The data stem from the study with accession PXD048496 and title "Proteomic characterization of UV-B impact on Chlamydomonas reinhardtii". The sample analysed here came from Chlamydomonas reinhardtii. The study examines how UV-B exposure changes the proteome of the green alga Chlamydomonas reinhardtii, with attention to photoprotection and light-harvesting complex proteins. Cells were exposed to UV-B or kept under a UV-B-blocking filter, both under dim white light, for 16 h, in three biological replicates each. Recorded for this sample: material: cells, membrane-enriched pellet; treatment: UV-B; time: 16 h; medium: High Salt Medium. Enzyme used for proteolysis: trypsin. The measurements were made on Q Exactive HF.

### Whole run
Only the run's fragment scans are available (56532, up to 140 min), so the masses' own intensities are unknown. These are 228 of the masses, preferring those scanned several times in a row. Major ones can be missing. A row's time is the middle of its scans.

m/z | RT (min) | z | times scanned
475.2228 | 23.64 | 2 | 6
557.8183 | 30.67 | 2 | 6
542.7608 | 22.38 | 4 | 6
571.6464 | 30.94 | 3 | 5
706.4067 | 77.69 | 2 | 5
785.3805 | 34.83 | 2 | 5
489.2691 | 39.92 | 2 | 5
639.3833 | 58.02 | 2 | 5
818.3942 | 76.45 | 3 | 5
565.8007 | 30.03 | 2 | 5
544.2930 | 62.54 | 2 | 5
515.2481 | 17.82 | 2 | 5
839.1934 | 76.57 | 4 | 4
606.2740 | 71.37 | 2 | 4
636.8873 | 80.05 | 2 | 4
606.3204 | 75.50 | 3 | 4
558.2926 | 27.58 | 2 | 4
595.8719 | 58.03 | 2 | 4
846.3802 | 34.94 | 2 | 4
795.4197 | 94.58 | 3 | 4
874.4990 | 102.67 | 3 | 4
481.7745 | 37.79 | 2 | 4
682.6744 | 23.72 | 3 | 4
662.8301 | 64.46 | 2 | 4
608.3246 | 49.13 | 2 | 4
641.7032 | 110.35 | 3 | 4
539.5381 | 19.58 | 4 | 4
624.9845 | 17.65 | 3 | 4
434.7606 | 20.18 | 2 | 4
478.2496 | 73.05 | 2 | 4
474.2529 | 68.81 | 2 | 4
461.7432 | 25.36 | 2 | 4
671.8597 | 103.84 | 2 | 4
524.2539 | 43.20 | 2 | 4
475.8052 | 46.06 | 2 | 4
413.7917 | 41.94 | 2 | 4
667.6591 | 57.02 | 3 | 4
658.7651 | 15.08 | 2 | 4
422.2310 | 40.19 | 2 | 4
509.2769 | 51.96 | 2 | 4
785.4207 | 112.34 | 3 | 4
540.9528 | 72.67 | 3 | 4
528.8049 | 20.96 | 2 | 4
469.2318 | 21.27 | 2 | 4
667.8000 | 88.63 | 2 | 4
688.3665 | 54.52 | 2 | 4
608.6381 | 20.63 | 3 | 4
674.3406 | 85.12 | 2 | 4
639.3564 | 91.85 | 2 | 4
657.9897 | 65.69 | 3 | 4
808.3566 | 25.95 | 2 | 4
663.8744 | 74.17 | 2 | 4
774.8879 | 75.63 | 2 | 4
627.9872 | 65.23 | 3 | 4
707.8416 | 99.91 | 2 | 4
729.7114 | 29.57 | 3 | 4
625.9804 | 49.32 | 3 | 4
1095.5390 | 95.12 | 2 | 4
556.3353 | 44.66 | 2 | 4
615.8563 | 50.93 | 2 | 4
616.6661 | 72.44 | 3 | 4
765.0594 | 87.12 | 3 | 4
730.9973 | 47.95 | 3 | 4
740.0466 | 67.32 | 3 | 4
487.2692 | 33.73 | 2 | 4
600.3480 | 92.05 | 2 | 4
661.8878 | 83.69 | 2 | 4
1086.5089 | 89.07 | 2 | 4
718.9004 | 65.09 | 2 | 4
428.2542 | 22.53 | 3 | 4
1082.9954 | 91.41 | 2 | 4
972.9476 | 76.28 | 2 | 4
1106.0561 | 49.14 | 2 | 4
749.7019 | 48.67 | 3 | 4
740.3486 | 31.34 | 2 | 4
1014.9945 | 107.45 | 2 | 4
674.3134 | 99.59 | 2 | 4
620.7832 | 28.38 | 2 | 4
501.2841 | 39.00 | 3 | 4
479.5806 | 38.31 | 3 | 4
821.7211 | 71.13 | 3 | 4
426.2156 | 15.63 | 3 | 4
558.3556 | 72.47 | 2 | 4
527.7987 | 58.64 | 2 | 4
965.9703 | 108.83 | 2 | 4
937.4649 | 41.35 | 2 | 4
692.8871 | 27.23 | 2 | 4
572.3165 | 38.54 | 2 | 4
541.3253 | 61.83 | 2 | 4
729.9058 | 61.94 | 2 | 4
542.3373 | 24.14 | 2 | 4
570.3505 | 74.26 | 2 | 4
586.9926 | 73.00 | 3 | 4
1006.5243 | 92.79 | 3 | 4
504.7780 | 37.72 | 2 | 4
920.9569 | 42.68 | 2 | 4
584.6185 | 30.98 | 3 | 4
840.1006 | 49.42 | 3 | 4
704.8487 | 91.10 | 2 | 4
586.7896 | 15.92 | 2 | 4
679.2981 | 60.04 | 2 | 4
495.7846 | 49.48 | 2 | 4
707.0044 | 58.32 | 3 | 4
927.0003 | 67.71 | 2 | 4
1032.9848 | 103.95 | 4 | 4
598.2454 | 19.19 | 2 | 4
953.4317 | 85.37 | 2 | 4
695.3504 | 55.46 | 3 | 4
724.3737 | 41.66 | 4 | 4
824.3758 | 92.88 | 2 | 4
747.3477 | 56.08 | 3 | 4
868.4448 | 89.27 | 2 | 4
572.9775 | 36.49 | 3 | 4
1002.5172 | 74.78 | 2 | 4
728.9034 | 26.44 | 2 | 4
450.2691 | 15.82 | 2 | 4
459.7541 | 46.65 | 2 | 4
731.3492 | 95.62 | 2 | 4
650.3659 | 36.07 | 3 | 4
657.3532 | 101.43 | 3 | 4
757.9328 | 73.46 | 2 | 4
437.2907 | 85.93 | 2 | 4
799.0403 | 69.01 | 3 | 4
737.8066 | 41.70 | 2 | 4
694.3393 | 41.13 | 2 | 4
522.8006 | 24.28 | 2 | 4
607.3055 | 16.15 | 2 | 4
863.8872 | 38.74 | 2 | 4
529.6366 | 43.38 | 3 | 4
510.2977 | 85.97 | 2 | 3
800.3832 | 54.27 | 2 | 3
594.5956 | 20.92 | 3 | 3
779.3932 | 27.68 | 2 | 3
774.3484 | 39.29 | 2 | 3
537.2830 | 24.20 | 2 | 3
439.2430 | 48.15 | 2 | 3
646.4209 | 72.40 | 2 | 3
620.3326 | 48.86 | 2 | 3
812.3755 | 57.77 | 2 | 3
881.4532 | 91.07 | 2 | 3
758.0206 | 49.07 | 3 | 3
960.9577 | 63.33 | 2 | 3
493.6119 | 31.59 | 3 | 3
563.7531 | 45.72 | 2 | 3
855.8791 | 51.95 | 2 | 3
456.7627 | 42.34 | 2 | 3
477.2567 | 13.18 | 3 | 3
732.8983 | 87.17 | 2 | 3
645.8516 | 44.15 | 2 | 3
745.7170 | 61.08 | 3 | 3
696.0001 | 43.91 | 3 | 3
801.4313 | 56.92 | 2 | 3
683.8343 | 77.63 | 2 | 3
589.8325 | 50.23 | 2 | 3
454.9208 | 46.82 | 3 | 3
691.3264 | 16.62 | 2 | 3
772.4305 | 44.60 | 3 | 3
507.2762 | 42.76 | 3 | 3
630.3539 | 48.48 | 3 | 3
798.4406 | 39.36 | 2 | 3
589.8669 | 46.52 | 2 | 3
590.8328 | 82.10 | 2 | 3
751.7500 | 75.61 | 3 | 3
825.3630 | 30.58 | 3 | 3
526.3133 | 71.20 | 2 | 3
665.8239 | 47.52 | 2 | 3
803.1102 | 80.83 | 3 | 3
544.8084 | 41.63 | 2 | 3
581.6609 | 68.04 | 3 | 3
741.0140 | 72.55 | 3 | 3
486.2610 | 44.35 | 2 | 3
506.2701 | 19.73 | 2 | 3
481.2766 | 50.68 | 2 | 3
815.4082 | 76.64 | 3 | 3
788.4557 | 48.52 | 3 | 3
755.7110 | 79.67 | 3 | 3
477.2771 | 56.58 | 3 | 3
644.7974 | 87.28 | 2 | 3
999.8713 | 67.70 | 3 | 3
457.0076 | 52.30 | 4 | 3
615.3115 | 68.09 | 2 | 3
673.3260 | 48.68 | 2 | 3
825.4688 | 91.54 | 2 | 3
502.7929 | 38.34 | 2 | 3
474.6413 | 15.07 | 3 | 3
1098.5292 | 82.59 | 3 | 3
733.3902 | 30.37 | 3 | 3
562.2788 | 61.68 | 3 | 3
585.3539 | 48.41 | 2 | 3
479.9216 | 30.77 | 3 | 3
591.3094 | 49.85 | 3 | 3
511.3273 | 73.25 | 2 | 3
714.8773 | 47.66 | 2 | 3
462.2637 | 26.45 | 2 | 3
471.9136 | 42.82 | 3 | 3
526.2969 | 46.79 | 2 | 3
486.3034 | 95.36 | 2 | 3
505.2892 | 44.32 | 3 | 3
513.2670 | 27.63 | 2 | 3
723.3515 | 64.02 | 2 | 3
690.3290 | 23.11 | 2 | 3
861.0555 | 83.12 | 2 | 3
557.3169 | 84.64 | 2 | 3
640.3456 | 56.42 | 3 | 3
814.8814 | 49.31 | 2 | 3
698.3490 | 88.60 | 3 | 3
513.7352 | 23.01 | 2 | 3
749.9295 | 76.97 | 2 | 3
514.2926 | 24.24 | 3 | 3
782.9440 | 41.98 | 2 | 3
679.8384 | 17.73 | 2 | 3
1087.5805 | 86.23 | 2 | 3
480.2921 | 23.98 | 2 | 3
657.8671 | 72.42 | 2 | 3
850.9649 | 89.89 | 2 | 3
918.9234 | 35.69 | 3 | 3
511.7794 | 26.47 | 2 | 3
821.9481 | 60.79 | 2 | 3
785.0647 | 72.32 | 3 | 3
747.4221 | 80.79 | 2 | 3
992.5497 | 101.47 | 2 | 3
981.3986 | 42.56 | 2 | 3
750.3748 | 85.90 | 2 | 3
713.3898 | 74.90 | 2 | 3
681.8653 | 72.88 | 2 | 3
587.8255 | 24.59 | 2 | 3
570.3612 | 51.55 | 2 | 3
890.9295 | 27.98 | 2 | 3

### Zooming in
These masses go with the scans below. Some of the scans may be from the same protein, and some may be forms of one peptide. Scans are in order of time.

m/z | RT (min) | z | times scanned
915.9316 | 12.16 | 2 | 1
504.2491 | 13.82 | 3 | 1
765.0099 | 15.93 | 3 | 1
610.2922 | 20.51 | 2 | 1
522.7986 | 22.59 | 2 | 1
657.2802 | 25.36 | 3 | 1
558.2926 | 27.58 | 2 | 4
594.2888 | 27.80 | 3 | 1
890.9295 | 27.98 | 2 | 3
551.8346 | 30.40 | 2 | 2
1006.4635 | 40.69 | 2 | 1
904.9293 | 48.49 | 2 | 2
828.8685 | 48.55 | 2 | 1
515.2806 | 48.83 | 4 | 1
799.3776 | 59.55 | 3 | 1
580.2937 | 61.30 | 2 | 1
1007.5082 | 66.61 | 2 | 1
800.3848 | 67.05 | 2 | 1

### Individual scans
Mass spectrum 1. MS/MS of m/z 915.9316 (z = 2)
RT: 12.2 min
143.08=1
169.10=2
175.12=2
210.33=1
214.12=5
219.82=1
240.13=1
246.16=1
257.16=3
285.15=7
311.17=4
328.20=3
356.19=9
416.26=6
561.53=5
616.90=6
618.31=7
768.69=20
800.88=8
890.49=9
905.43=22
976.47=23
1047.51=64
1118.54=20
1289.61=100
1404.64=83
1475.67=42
Marked peaks: 143.08 -> b2; 175.12 -> y1; 214.12 -> b3; 246.16 -> y2; 257.16 -> a4; 285.15 -> b4; 328.20 -> a5; 356.19 -> b5; 416.26 -> y4; 905.43 -> y9; 976.47 -> y10; 1047.51 -> y11; 1118.54 -> y12; 1289.61 -> y15; 1404.64 -> y16; 1475.67 -> y17
Top hit: AAAAAADGGGAAAGTESDVAAR
Estimated probability: 0.99
Next best: none

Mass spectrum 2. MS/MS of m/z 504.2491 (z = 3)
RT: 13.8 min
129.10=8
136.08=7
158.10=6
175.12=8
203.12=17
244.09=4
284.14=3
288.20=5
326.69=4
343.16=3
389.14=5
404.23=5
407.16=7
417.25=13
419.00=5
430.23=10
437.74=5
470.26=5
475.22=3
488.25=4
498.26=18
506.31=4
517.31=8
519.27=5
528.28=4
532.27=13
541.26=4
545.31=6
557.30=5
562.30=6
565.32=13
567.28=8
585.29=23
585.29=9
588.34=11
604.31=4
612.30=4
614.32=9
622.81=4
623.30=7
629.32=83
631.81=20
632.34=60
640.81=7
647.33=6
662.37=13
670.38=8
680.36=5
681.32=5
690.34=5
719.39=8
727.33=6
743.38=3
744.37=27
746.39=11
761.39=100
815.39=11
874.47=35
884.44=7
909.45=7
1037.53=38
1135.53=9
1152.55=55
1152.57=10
Marked peaks: 129.10 -> y1-18; 136.08 -> imm. Y; 203.12 -> a2; 244.09 -> internal-QD; 343.16 -> internal-VQD; 407.16 -> internal-QDY; 417.25 -> y3; 437.74 -> y7(2+); 519.27 -> y8(2+); 528.28 -> y4-17; 545.31 -> y4; 631.81 -> y10-18(2+); 632.34 -> y5; 640.81 -> y10(2+); 690.34 -> y11(2+); 743.38 -> y6-18; 744.37 -> y6-17; 761.39 -> y6; 874.47 -> y7; 1037.53 -> y8; 1135.53 -> y9-17; 1152.57 -> y9
Top hit: MVQDYIESQNRK
Estimated probability: 0.99
Next best: none

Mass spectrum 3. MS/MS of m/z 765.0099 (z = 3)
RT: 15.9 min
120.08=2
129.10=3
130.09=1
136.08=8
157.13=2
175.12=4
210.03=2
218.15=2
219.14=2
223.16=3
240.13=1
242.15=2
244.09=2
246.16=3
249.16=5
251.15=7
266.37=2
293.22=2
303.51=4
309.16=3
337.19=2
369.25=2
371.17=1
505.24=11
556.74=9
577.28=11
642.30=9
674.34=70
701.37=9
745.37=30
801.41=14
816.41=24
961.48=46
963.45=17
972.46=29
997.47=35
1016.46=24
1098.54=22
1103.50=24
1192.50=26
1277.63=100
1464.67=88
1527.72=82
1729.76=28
Marked peaks: 120.08 -> imm. F; 129.10 -> y1-18; 130.09 -> y1-17; 136.08 -> imm. Y; 240.13 -> internal-AAP; 249.16 -> a2; 505.24 -> b4; 556.74 -> b10(2+); 577.28 -> y5; 642.30 -> b5; 674.34 -> y6; 745.37 -> y7; 816.41 -> y8; 963.45 -> y9; 1016.46 -> y10-18
Top hit: YLNNHSGPNDFAM(+15.99)AAPATEEK
Estimated probability: 0.90
Next best: none

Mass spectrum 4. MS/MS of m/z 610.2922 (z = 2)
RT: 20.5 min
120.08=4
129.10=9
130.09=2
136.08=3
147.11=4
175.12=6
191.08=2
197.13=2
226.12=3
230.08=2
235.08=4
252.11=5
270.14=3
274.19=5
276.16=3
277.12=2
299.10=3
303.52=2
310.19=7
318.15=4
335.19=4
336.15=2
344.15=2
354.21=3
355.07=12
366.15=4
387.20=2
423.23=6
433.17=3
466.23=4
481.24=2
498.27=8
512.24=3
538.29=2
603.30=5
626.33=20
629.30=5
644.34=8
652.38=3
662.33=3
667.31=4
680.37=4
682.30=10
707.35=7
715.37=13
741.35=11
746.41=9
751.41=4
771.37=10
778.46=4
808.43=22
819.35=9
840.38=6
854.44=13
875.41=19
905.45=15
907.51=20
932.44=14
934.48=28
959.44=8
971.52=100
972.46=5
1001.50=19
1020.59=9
Marked peaks: 120.08 -> imm. F; 175.12 -> y1; 191.08 -> a2; 366.15 -> b3; 481.24 -> y4-17; 498.27 -> y4; 626.33 -> y6; 741.35 -> y7; 854.44 -> y8; 1001.50 -> y9
Top hit: M(+15.99)AFLDGAPPER
Estimated probability: 0.99
Next best: none

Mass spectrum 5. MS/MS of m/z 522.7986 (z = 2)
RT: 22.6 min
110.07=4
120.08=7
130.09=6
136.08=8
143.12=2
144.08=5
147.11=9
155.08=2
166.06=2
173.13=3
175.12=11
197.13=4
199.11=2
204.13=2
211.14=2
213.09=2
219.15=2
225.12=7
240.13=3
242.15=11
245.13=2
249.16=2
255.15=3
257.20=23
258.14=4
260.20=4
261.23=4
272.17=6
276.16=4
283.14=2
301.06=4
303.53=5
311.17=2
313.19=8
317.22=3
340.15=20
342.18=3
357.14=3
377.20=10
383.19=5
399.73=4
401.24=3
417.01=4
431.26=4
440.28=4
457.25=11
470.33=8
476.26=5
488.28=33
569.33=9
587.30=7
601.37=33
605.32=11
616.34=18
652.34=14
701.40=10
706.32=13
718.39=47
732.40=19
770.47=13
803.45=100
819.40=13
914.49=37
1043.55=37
Marked peaks: 130.09 -> y1-17; 147.11 -> y1; 225.12 -> b2-17; 242.15 -> b2; 245.13 -> internal-MI; 260.20 -> y2; 313.19 -> b3; 317.22 -> y3; 431.26 -> y5; 488.28 -> y6; 601.37 -> y7; 732.40 -> y8; 803.45 -> y9
Top hit: LQAMIGGGGLK
Estimated probability: 0.99
Next best: none

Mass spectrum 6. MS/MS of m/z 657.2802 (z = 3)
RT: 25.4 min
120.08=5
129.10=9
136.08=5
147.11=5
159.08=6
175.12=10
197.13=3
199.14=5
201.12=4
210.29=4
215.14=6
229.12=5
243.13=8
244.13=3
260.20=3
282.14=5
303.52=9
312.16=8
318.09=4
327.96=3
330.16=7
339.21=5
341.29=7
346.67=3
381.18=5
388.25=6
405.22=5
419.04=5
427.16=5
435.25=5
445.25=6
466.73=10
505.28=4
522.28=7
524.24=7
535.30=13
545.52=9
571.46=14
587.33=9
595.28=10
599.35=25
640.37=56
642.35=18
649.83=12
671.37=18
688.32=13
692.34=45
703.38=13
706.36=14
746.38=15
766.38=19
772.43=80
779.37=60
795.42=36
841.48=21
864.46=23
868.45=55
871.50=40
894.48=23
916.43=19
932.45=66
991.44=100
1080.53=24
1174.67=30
Marked peaks: 120.08 -> imm. F; 175.12 -> y1; 346.67 -> y6(2+); 381.18 -> y7-18(2+); 595.28 -> y5; 692.34 -> y6; 779.37 -> y7; 991.44 -> y9
Top hit: EHSM(+15.99)IFAM(+15.99)PDSPGEFSR
Estimated probability: 0.75
Next best: something else, probability 0.25

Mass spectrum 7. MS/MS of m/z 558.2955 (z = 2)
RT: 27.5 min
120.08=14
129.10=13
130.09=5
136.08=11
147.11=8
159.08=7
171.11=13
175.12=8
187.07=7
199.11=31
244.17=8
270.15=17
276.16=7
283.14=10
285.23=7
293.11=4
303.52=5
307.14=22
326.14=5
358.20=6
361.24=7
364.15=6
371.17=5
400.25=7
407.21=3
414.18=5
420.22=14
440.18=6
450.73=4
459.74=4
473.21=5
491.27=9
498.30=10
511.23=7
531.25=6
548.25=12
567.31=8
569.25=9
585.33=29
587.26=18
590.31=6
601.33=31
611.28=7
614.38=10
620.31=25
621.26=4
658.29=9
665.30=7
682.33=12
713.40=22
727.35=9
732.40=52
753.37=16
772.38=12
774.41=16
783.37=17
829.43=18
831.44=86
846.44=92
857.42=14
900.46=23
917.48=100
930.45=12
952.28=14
Marked peaks: 120.08 -> imm. F; 129.10 -> y1-18; 130.09 -> y1-17; 147.11 -> y1; 171.11 -> a2; 199.11 -> b2; 270.15 -> b3; 326.14 -> internal-SHT; 361.24 -> y3; 450.73 -> y8-17(2+); 473.21 -> internal-FSHT; 498.30 -> y4; 531.25 -> b5; 585.33 -> y5; 732.40 -> y6; 846.44 -> y7; 900.46 -> y8-17; 917.48 -> y8
Top hit: (+27.99)-AVANFSHTLK
Estimated probability: 0.85
Next best: something else, probability 0.15

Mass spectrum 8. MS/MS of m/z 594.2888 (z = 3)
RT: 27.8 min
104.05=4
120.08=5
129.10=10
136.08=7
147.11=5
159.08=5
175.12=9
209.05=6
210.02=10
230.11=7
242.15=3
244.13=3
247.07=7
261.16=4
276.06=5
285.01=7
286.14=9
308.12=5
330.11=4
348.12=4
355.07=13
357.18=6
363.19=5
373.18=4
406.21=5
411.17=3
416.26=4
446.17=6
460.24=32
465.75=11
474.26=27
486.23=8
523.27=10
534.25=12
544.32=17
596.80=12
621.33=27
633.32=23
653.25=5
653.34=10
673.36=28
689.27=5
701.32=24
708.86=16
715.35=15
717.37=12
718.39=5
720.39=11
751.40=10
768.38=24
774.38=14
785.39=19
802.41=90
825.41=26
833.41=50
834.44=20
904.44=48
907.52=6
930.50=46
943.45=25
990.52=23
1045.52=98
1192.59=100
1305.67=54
Marked peaks: 104.05 -> imm. M; 120.08 -> imm. F; 175.12 -> y1; 230.11 -> internal-TQ; 242.15 -> internal-QL; 244.13 -> internal-DK; 247.07 -> b2; 261.16 -> internal-LF; 330.11 -> b3-18; 348.12 -> b3; 416.26 -> y3; 465.75 -> y7(2+); 523.27 -> y8(2+); 544.32 -> y4; 596.80 -> y9(2+); 653.34 -> y10(2+); 673.36 -> y5; 708.86 -> y11-17(2+); 717.37 -> y11(2+); 802.41 -> y6; 825.41 -> y13(2+); 930.50 -> y7; 1045.52 -> y8; 1192.59 -> y9; 1305.67 -> y10
Top hit: MDTQLFDKEEQLQR
Estimated probability: 0.99
Next best: none

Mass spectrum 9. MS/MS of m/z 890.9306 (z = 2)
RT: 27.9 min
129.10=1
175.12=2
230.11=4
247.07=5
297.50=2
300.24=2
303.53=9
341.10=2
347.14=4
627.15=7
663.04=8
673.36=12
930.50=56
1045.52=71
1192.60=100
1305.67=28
Same neutral mass as scan 8, in a different charge state and at about the same time. Shared peaks include that scan's b2, y1, y5, y7, y8, y9 and y10.
Marked peaks: 175.12 -> y1; 230.11 -> internal-TQ; 247.07 -> b2; 673.36 -> y5; 930.50 -> y7; 1045.52 -> y8; 1192.60 -> y9; 1305.67 -> y10
Top hit: MDTQLFDKEEQLQR
Estimated probability: 0.99
Next best: none

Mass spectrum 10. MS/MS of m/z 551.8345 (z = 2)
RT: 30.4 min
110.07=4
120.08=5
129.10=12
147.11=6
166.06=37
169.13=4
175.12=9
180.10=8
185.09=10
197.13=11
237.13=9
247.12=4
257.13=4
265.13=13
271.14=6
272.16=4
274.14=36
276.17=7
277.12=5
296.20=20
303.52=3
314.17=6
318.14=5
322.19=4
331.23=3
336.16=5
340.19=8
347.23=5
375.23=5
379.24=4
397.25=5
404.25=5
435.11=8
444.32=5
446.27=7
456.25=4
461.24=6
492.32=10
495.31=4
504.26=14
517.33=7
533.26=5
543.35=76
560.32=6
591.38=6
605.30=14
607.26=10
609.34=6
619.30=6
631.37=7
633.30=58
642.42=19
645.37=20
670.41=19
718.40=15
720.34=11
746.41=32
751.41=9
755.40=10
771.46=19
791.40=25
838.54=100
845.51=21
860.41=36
Marked peaks: 110.07 -> imm. H; 129.10 -> y1-18; 147.11 -> y1; 166.06 -> b1; 237.13 -> a2; 247.12 -> b2-18; 265.13 -> b2; 296.20 -> internal-VPV; 347.23 -> y3; 397.25 -> internal-PVVT; 492.32 -> internal-PVVPV; 543.35 -> y5; 560.32 -> b5; 591.38 -> internal-PVVPVV; 642.42 -> y6; 838.54 -> y8
Top hit: (+27.99)-HVPVVPVVTK
Estimated probability: 0.90
Next best: none

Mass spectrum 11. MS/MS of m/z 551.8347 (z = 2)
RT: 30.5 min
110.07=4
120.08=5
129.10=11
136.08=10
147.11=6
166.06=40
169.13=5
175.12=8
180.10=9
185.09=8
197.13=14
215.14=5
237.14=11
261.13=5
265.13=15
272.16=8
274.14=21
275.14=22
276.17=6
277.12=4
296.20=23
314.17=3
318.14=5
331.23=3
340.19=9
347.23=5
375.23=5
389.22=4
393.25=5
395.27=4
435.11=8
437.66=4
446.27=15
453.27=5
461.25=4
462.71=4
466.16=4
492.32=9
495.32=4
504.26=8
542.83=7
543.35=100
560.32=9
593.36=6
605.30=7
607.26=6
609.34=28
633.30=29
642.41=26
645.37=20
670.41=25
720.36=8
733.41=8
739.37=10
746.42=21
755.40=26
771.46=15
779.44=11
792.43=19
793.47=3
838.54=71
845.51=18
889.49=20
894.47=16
The same precursor as scan 10 and at about the same time. Shared peaks include that scan's b1, b2, b5, y1, y3, y5, y6 and y8.
Marked peaks: 110.07 -> imm. H; 129.10 -> y1-18; 147.11 -> y1; 166.06 -> b1; 237.14 -> a2; 265.13 -> b2; 296.20 -> internal-VPV; 347.23 -> y3; 393.25 -> internal-PVVP; 395.27 -> internal-VPVV; 461.25 -> b4; 492.32 -> internal-PVVPV; 542.83 -> p-18(2+); 543.35 -> y5; 560.32 -> b5; 642.41 -> y6; 838.54 -> y8
Top hit: (+27.99)-HVPVVPVVTK
Estimated probability: 0.90
Next best: none

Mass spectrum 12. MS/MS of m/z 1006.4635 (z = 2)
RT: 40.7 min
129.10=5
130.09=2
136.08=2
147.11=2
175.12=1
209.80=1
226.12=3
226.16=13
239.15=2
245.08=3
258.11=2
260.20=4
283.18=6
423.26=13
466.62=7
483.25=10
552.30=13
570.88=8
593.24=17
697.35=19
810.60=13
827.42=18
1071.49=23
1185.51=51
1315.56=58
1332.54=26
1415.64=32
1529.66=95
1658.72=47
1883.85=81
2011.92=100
Marked peaks: 129.10 -> y1-18; 130.09 -> y1-17; 136.08 -> imm. Y; 147.11 -> y1; 226.12 -> b3; 226.16 -> internal-PK; 245.08 -> internal-ED; 258.11 -> internal-QE; 260.20 -> y2; 283.18 -> internal-GPK; 423.26 -> y3; 483.25 -> b5; 552.30 -> y4; 593.24 -> b11(2+); 697.35 -> b7; 827.42 -> y6; 1071.49 -> y8; 1185.51 -> b11; 1315.56 -> y10; 1332.54 -> b12; 1529.66 -> y12; 1658.72 -> y13; 1883.85 -> y15
Top hit: AGPKEDVDEEDFQEYLK
Estimated probability: 0.99
Next best: none

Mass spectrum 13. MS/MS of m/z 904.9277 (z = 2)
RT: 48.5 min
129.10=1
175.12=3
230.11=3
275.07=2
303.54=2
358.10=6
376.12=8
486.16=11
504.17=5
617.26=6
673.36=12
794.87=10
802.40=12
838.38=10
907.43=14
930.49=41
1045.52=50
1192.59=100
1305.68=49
Against scan 9, this peptide measures about 27.99 Da heavier. The peaks in common include scan 9's y1, y5, y7, y8, y9 and y10. Shifted by that mass: that scan's b2 to 275.07.
Marked peaks: 175.12 -> y1; 230.11 -> internal-TQ; 275.07 -> b2; 358.10 -> b3-18; 376.12 -> b3; 486.16 -> b4-18; 504.17 -> b4; 617.26 -> b5; 673.36 -> y5; 802.40 -> y6; 930.49 -> y7; 1045.52 -> y8; 1192.59 -> y9; 1305.68 -> y10
Top hit: (+27.99)-MDTQLFDKEEQLQR
Estimated probability: 0.90
Next best: none

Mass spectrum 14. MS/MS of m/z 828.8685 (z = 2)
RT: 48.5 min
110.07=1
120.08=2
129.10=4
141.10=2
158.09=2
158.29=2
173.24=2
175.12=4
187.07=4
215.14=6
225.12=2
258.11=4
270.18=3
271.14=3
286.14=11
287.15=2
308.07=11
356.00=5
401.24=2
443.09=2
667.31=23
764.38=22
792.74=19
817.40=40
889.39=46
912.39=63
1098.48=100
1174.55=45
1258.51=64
Marked peaks: 120.08 -> imm. F; 158.09 -> y1-17; 175.12 -> y1; 187.07 -> b2; 286.14 -> b3; 912.39 -> y9; 1098.48 -> y10; 1258.51 -> y11
Top hit: GEVLC(+57.02)WSSAGAC(+57.02)GFR
Estimated probability: 0.99
Next best: none

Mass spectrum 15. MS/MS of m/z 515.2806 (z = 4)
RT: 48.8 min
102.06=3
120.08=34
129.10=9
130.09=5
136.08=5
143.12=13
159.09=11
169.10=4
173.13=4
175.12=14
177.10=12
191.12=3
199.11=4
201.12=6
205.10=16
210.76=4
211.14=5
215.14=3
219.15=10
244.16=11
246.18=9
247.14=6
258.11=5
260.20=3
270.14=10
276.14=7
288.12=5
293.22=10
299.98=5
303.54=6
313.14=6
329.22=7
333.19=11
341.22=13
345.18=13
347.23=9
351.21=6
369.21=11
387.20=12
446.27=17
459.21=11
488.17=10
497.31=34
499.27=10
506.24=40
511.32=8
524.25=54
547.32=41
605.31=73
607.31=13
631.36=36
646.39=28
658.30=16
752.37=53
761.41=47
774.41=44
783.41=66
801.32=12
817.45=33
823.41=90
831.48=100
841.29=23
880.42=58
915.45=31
Marked peaks: 102.06 -> imm. E; 120.08 -> imm. F; 143.12 -> a2; 175.12 -> y1; 333.19 -> y3; 446.27 -> y4; 547.32 -> y5; 646.39 -> y6; 761.41 -> y7
Top hit: AVANFSHTLKEVDVTLSAR
Estimated probability: 0.90
Next best: none

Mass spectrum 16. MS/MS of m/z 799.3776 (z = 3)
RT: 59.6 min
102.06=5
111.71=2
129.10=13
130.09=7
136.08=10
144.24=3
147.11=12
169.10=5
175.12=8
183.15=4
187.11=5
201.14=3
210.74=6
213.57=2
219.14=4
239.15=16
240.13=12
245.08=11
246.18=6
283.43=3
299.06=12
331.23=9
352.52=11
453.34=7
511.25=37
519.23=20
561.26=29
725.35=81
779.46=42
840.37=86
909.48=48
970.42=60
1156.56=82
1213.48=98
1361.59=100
Marked peaks: 102.06 -> imm. E; 129.10 -> y1-18; 130.09 -> y1-17; 136.08 -> imm. Y; 147.11 -> y1; 245.08 -> internal-ED; 246.18 -> y2; 511.25 -> b5; 725.35 -> b7; 779.46 -> y6; 840.37 -> b8; 1213.48 -> b11
Top hit: (+27.99)-AGPKEDVDEEDFQEYLKEVK
Estimated probability: 0.35
Next best: something else, probability 0.65

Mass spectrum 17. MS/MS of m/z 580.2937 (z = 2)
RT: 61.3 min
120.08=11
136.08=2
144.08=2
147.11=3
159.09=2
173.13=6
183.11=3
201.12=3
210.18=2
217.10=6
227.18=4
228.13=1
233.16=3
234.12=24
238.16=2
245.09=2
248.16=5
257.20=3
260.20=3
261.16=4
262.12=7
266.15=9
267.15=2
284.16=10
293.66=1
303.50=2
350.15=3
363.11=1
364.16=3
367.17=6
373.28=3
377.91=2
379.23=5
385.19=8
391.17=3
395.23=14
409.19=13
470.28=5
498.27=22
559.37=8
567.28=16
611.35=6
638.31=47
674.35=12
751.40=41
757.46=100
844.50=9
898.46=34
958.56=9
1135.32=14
Marked peaks: 120.08 -> imm. F; 147.11 -> y1; 233.16 -> internal-FL-28; 234.12 -> a2; 245.09 -> b2-17; 248.16 -> y2; 261.16 -> internal-FL; 262.12 -> b2; 395.23 -> y3; 409.19 -> b3; 567.28 -> y5; 638.31 -> y6; 751.40 -> y7; 898.46 -> y8
Top hit: NFFLAGDFTK
Estimated probability: 0.99
Next best: none

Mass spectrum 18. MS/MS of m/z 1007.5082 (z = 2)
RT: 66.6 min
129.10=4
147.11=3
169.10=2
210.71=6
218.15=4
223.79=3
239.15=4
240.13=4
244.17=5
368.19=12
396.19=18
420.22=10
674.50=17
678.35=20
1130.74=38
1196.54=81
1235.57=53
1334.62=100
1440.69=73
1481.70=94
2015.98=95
Marked peaks: 129.10 -> y1-18; 147.11 -> y1; 218.15 -> y2; 368.19 -> a4; 396.19 -> b4; 420.22 -> y4; 1235.57 -> b11; 1334.62 -> b12; 1481.70 -> b13
Top hit: (-17.03)-QQGVPDRVNEEVFIAMAK
Estimated probability: 0.90
Next best: none

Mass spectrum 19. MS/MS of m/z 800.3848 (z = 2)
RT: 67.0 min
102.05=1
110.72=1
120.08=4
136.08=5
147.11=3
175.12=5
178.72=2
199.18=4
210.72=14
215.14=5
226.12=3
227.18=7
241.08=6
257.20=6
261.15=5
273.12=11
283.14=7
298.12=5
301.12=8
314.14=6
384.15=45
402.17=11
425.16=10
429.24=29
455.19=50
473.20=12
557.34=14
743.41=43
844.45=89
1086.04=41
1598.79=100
Marked peaks: none made
Top hit: no peptide assigned

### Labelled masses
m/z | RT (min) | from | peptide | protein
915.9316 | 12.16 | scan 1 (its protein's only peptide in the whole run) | AAAAAADGGGAAAGTESDVAAR | Uncharacterized protein (A0A2K3D9G6) (rests on one peptide)
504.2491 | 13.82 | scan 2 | MVQDYIESQNRK | Uncharacterized protein (A8IYS5)
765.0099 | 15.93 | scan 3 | YLNNHSGPNDFAM(+15.99)AAPATEEK | Uncharacterized protein (A8IYS5)
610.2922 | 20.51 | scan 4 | M(+15.99)AFLDGAPPER | PDS
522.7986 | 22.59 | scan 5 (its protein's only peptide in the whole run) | LQAMIGGGGLK | Mitochondrial carrier protein (A0A2K3DQ02) (rests on one peptide)
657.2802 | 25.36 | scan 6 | EHSM(+15.99)IFAM(+15.99)PDSPGEFSR (uncertain) | PDS, if the peptide is right
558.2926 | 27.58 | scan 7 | (+27.99)-AVANFSHTLK | Sigma 54 modulation/S30EA ribosomal protein C-terminal domain-containing protein (A0A2K3DSW0)
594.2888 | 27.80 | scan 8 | MDTQLFDKEEQLQR | Sigma 54 modulation/S30EA ribosomal protein C-terminal domain-containing protein (A0A2K3DSW0)
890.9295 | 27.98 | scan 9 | MDTQLFDKEEQLQR | Sigma 54 modulation/S30EA ribosomal protein C-terminal domain-containing protein (A0A2K3DSW0)
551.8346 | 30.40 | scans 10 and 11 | (+27.99)-HVPVVPVVTK | Uncharacterized protein (A8IYS5)
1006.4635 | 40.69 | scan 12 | AGPKEDVDEEDFQEYLK | Sigma 54 modulation/S30EA ribosomal protein C-terminal domain-containing protein (A0A2K3DSW0)
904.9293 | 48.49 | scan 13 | (+27.99)-MDTQLFDKEEQLQR | Sigma 54 modulation/S30EA ribosomal protein C-terminal domain-containing protein (A0A2K3DSW0)
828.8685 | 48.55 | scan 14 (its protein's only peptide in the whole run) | GEVLC(+57.02)WSSAGAC(+57.02)GFR | rps11 (rests on one peptide)
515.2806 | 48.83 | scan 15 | AVANFSHTLKEVDVTLSAR | Sigma 54 modulation/S30EA ribosomal protein C-terminal domain-containing protein (A0A2K3DSW0)
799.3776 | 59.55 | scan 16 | (+27.99)-AGPKEDVDEEDFQEYLKEVK (only a guess) | Sigma 54 modulation/S30EA ribosomal protein C-terminal domain-containing protein (A0A2K3DSW0), if the peptide is right
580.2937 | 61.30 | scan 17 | NFFLAGDFTK | PDS
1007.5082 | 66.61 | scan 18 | (-17.03)-QQGVPDRVNEEVFIAMAK | PDS
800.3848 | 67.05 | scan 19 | unassigned | -

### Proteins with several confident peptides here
- Scans 2, 3, 10 and 11: 3 peptides of Uncharacterized protein (CHLRE_12g556250v5, A8IYS5). These scans cover residues 40-60, 195-206 and 254-263 of its 481 residues.
- Scans 4, 17 and 18: 3 peptides of Phytoene dehydrogenase (PDS, Q6J213). These scans cover residues 230-247, 278-288 and 492-501 of its 564 residues. Scan 6 may belong here too.
- Scans 7, 8, 9, 12, 13 and 15: 4 peptides of Sigma 54 modulation/S30EA ribosomal protein C-terminal domain-containing protein (CHLRE_05g237450v5, A0A2K3DSW0). These scans cover residues 96-114, 181-197 and 201-214 of its 285 residues. Scan 16 may belong here too.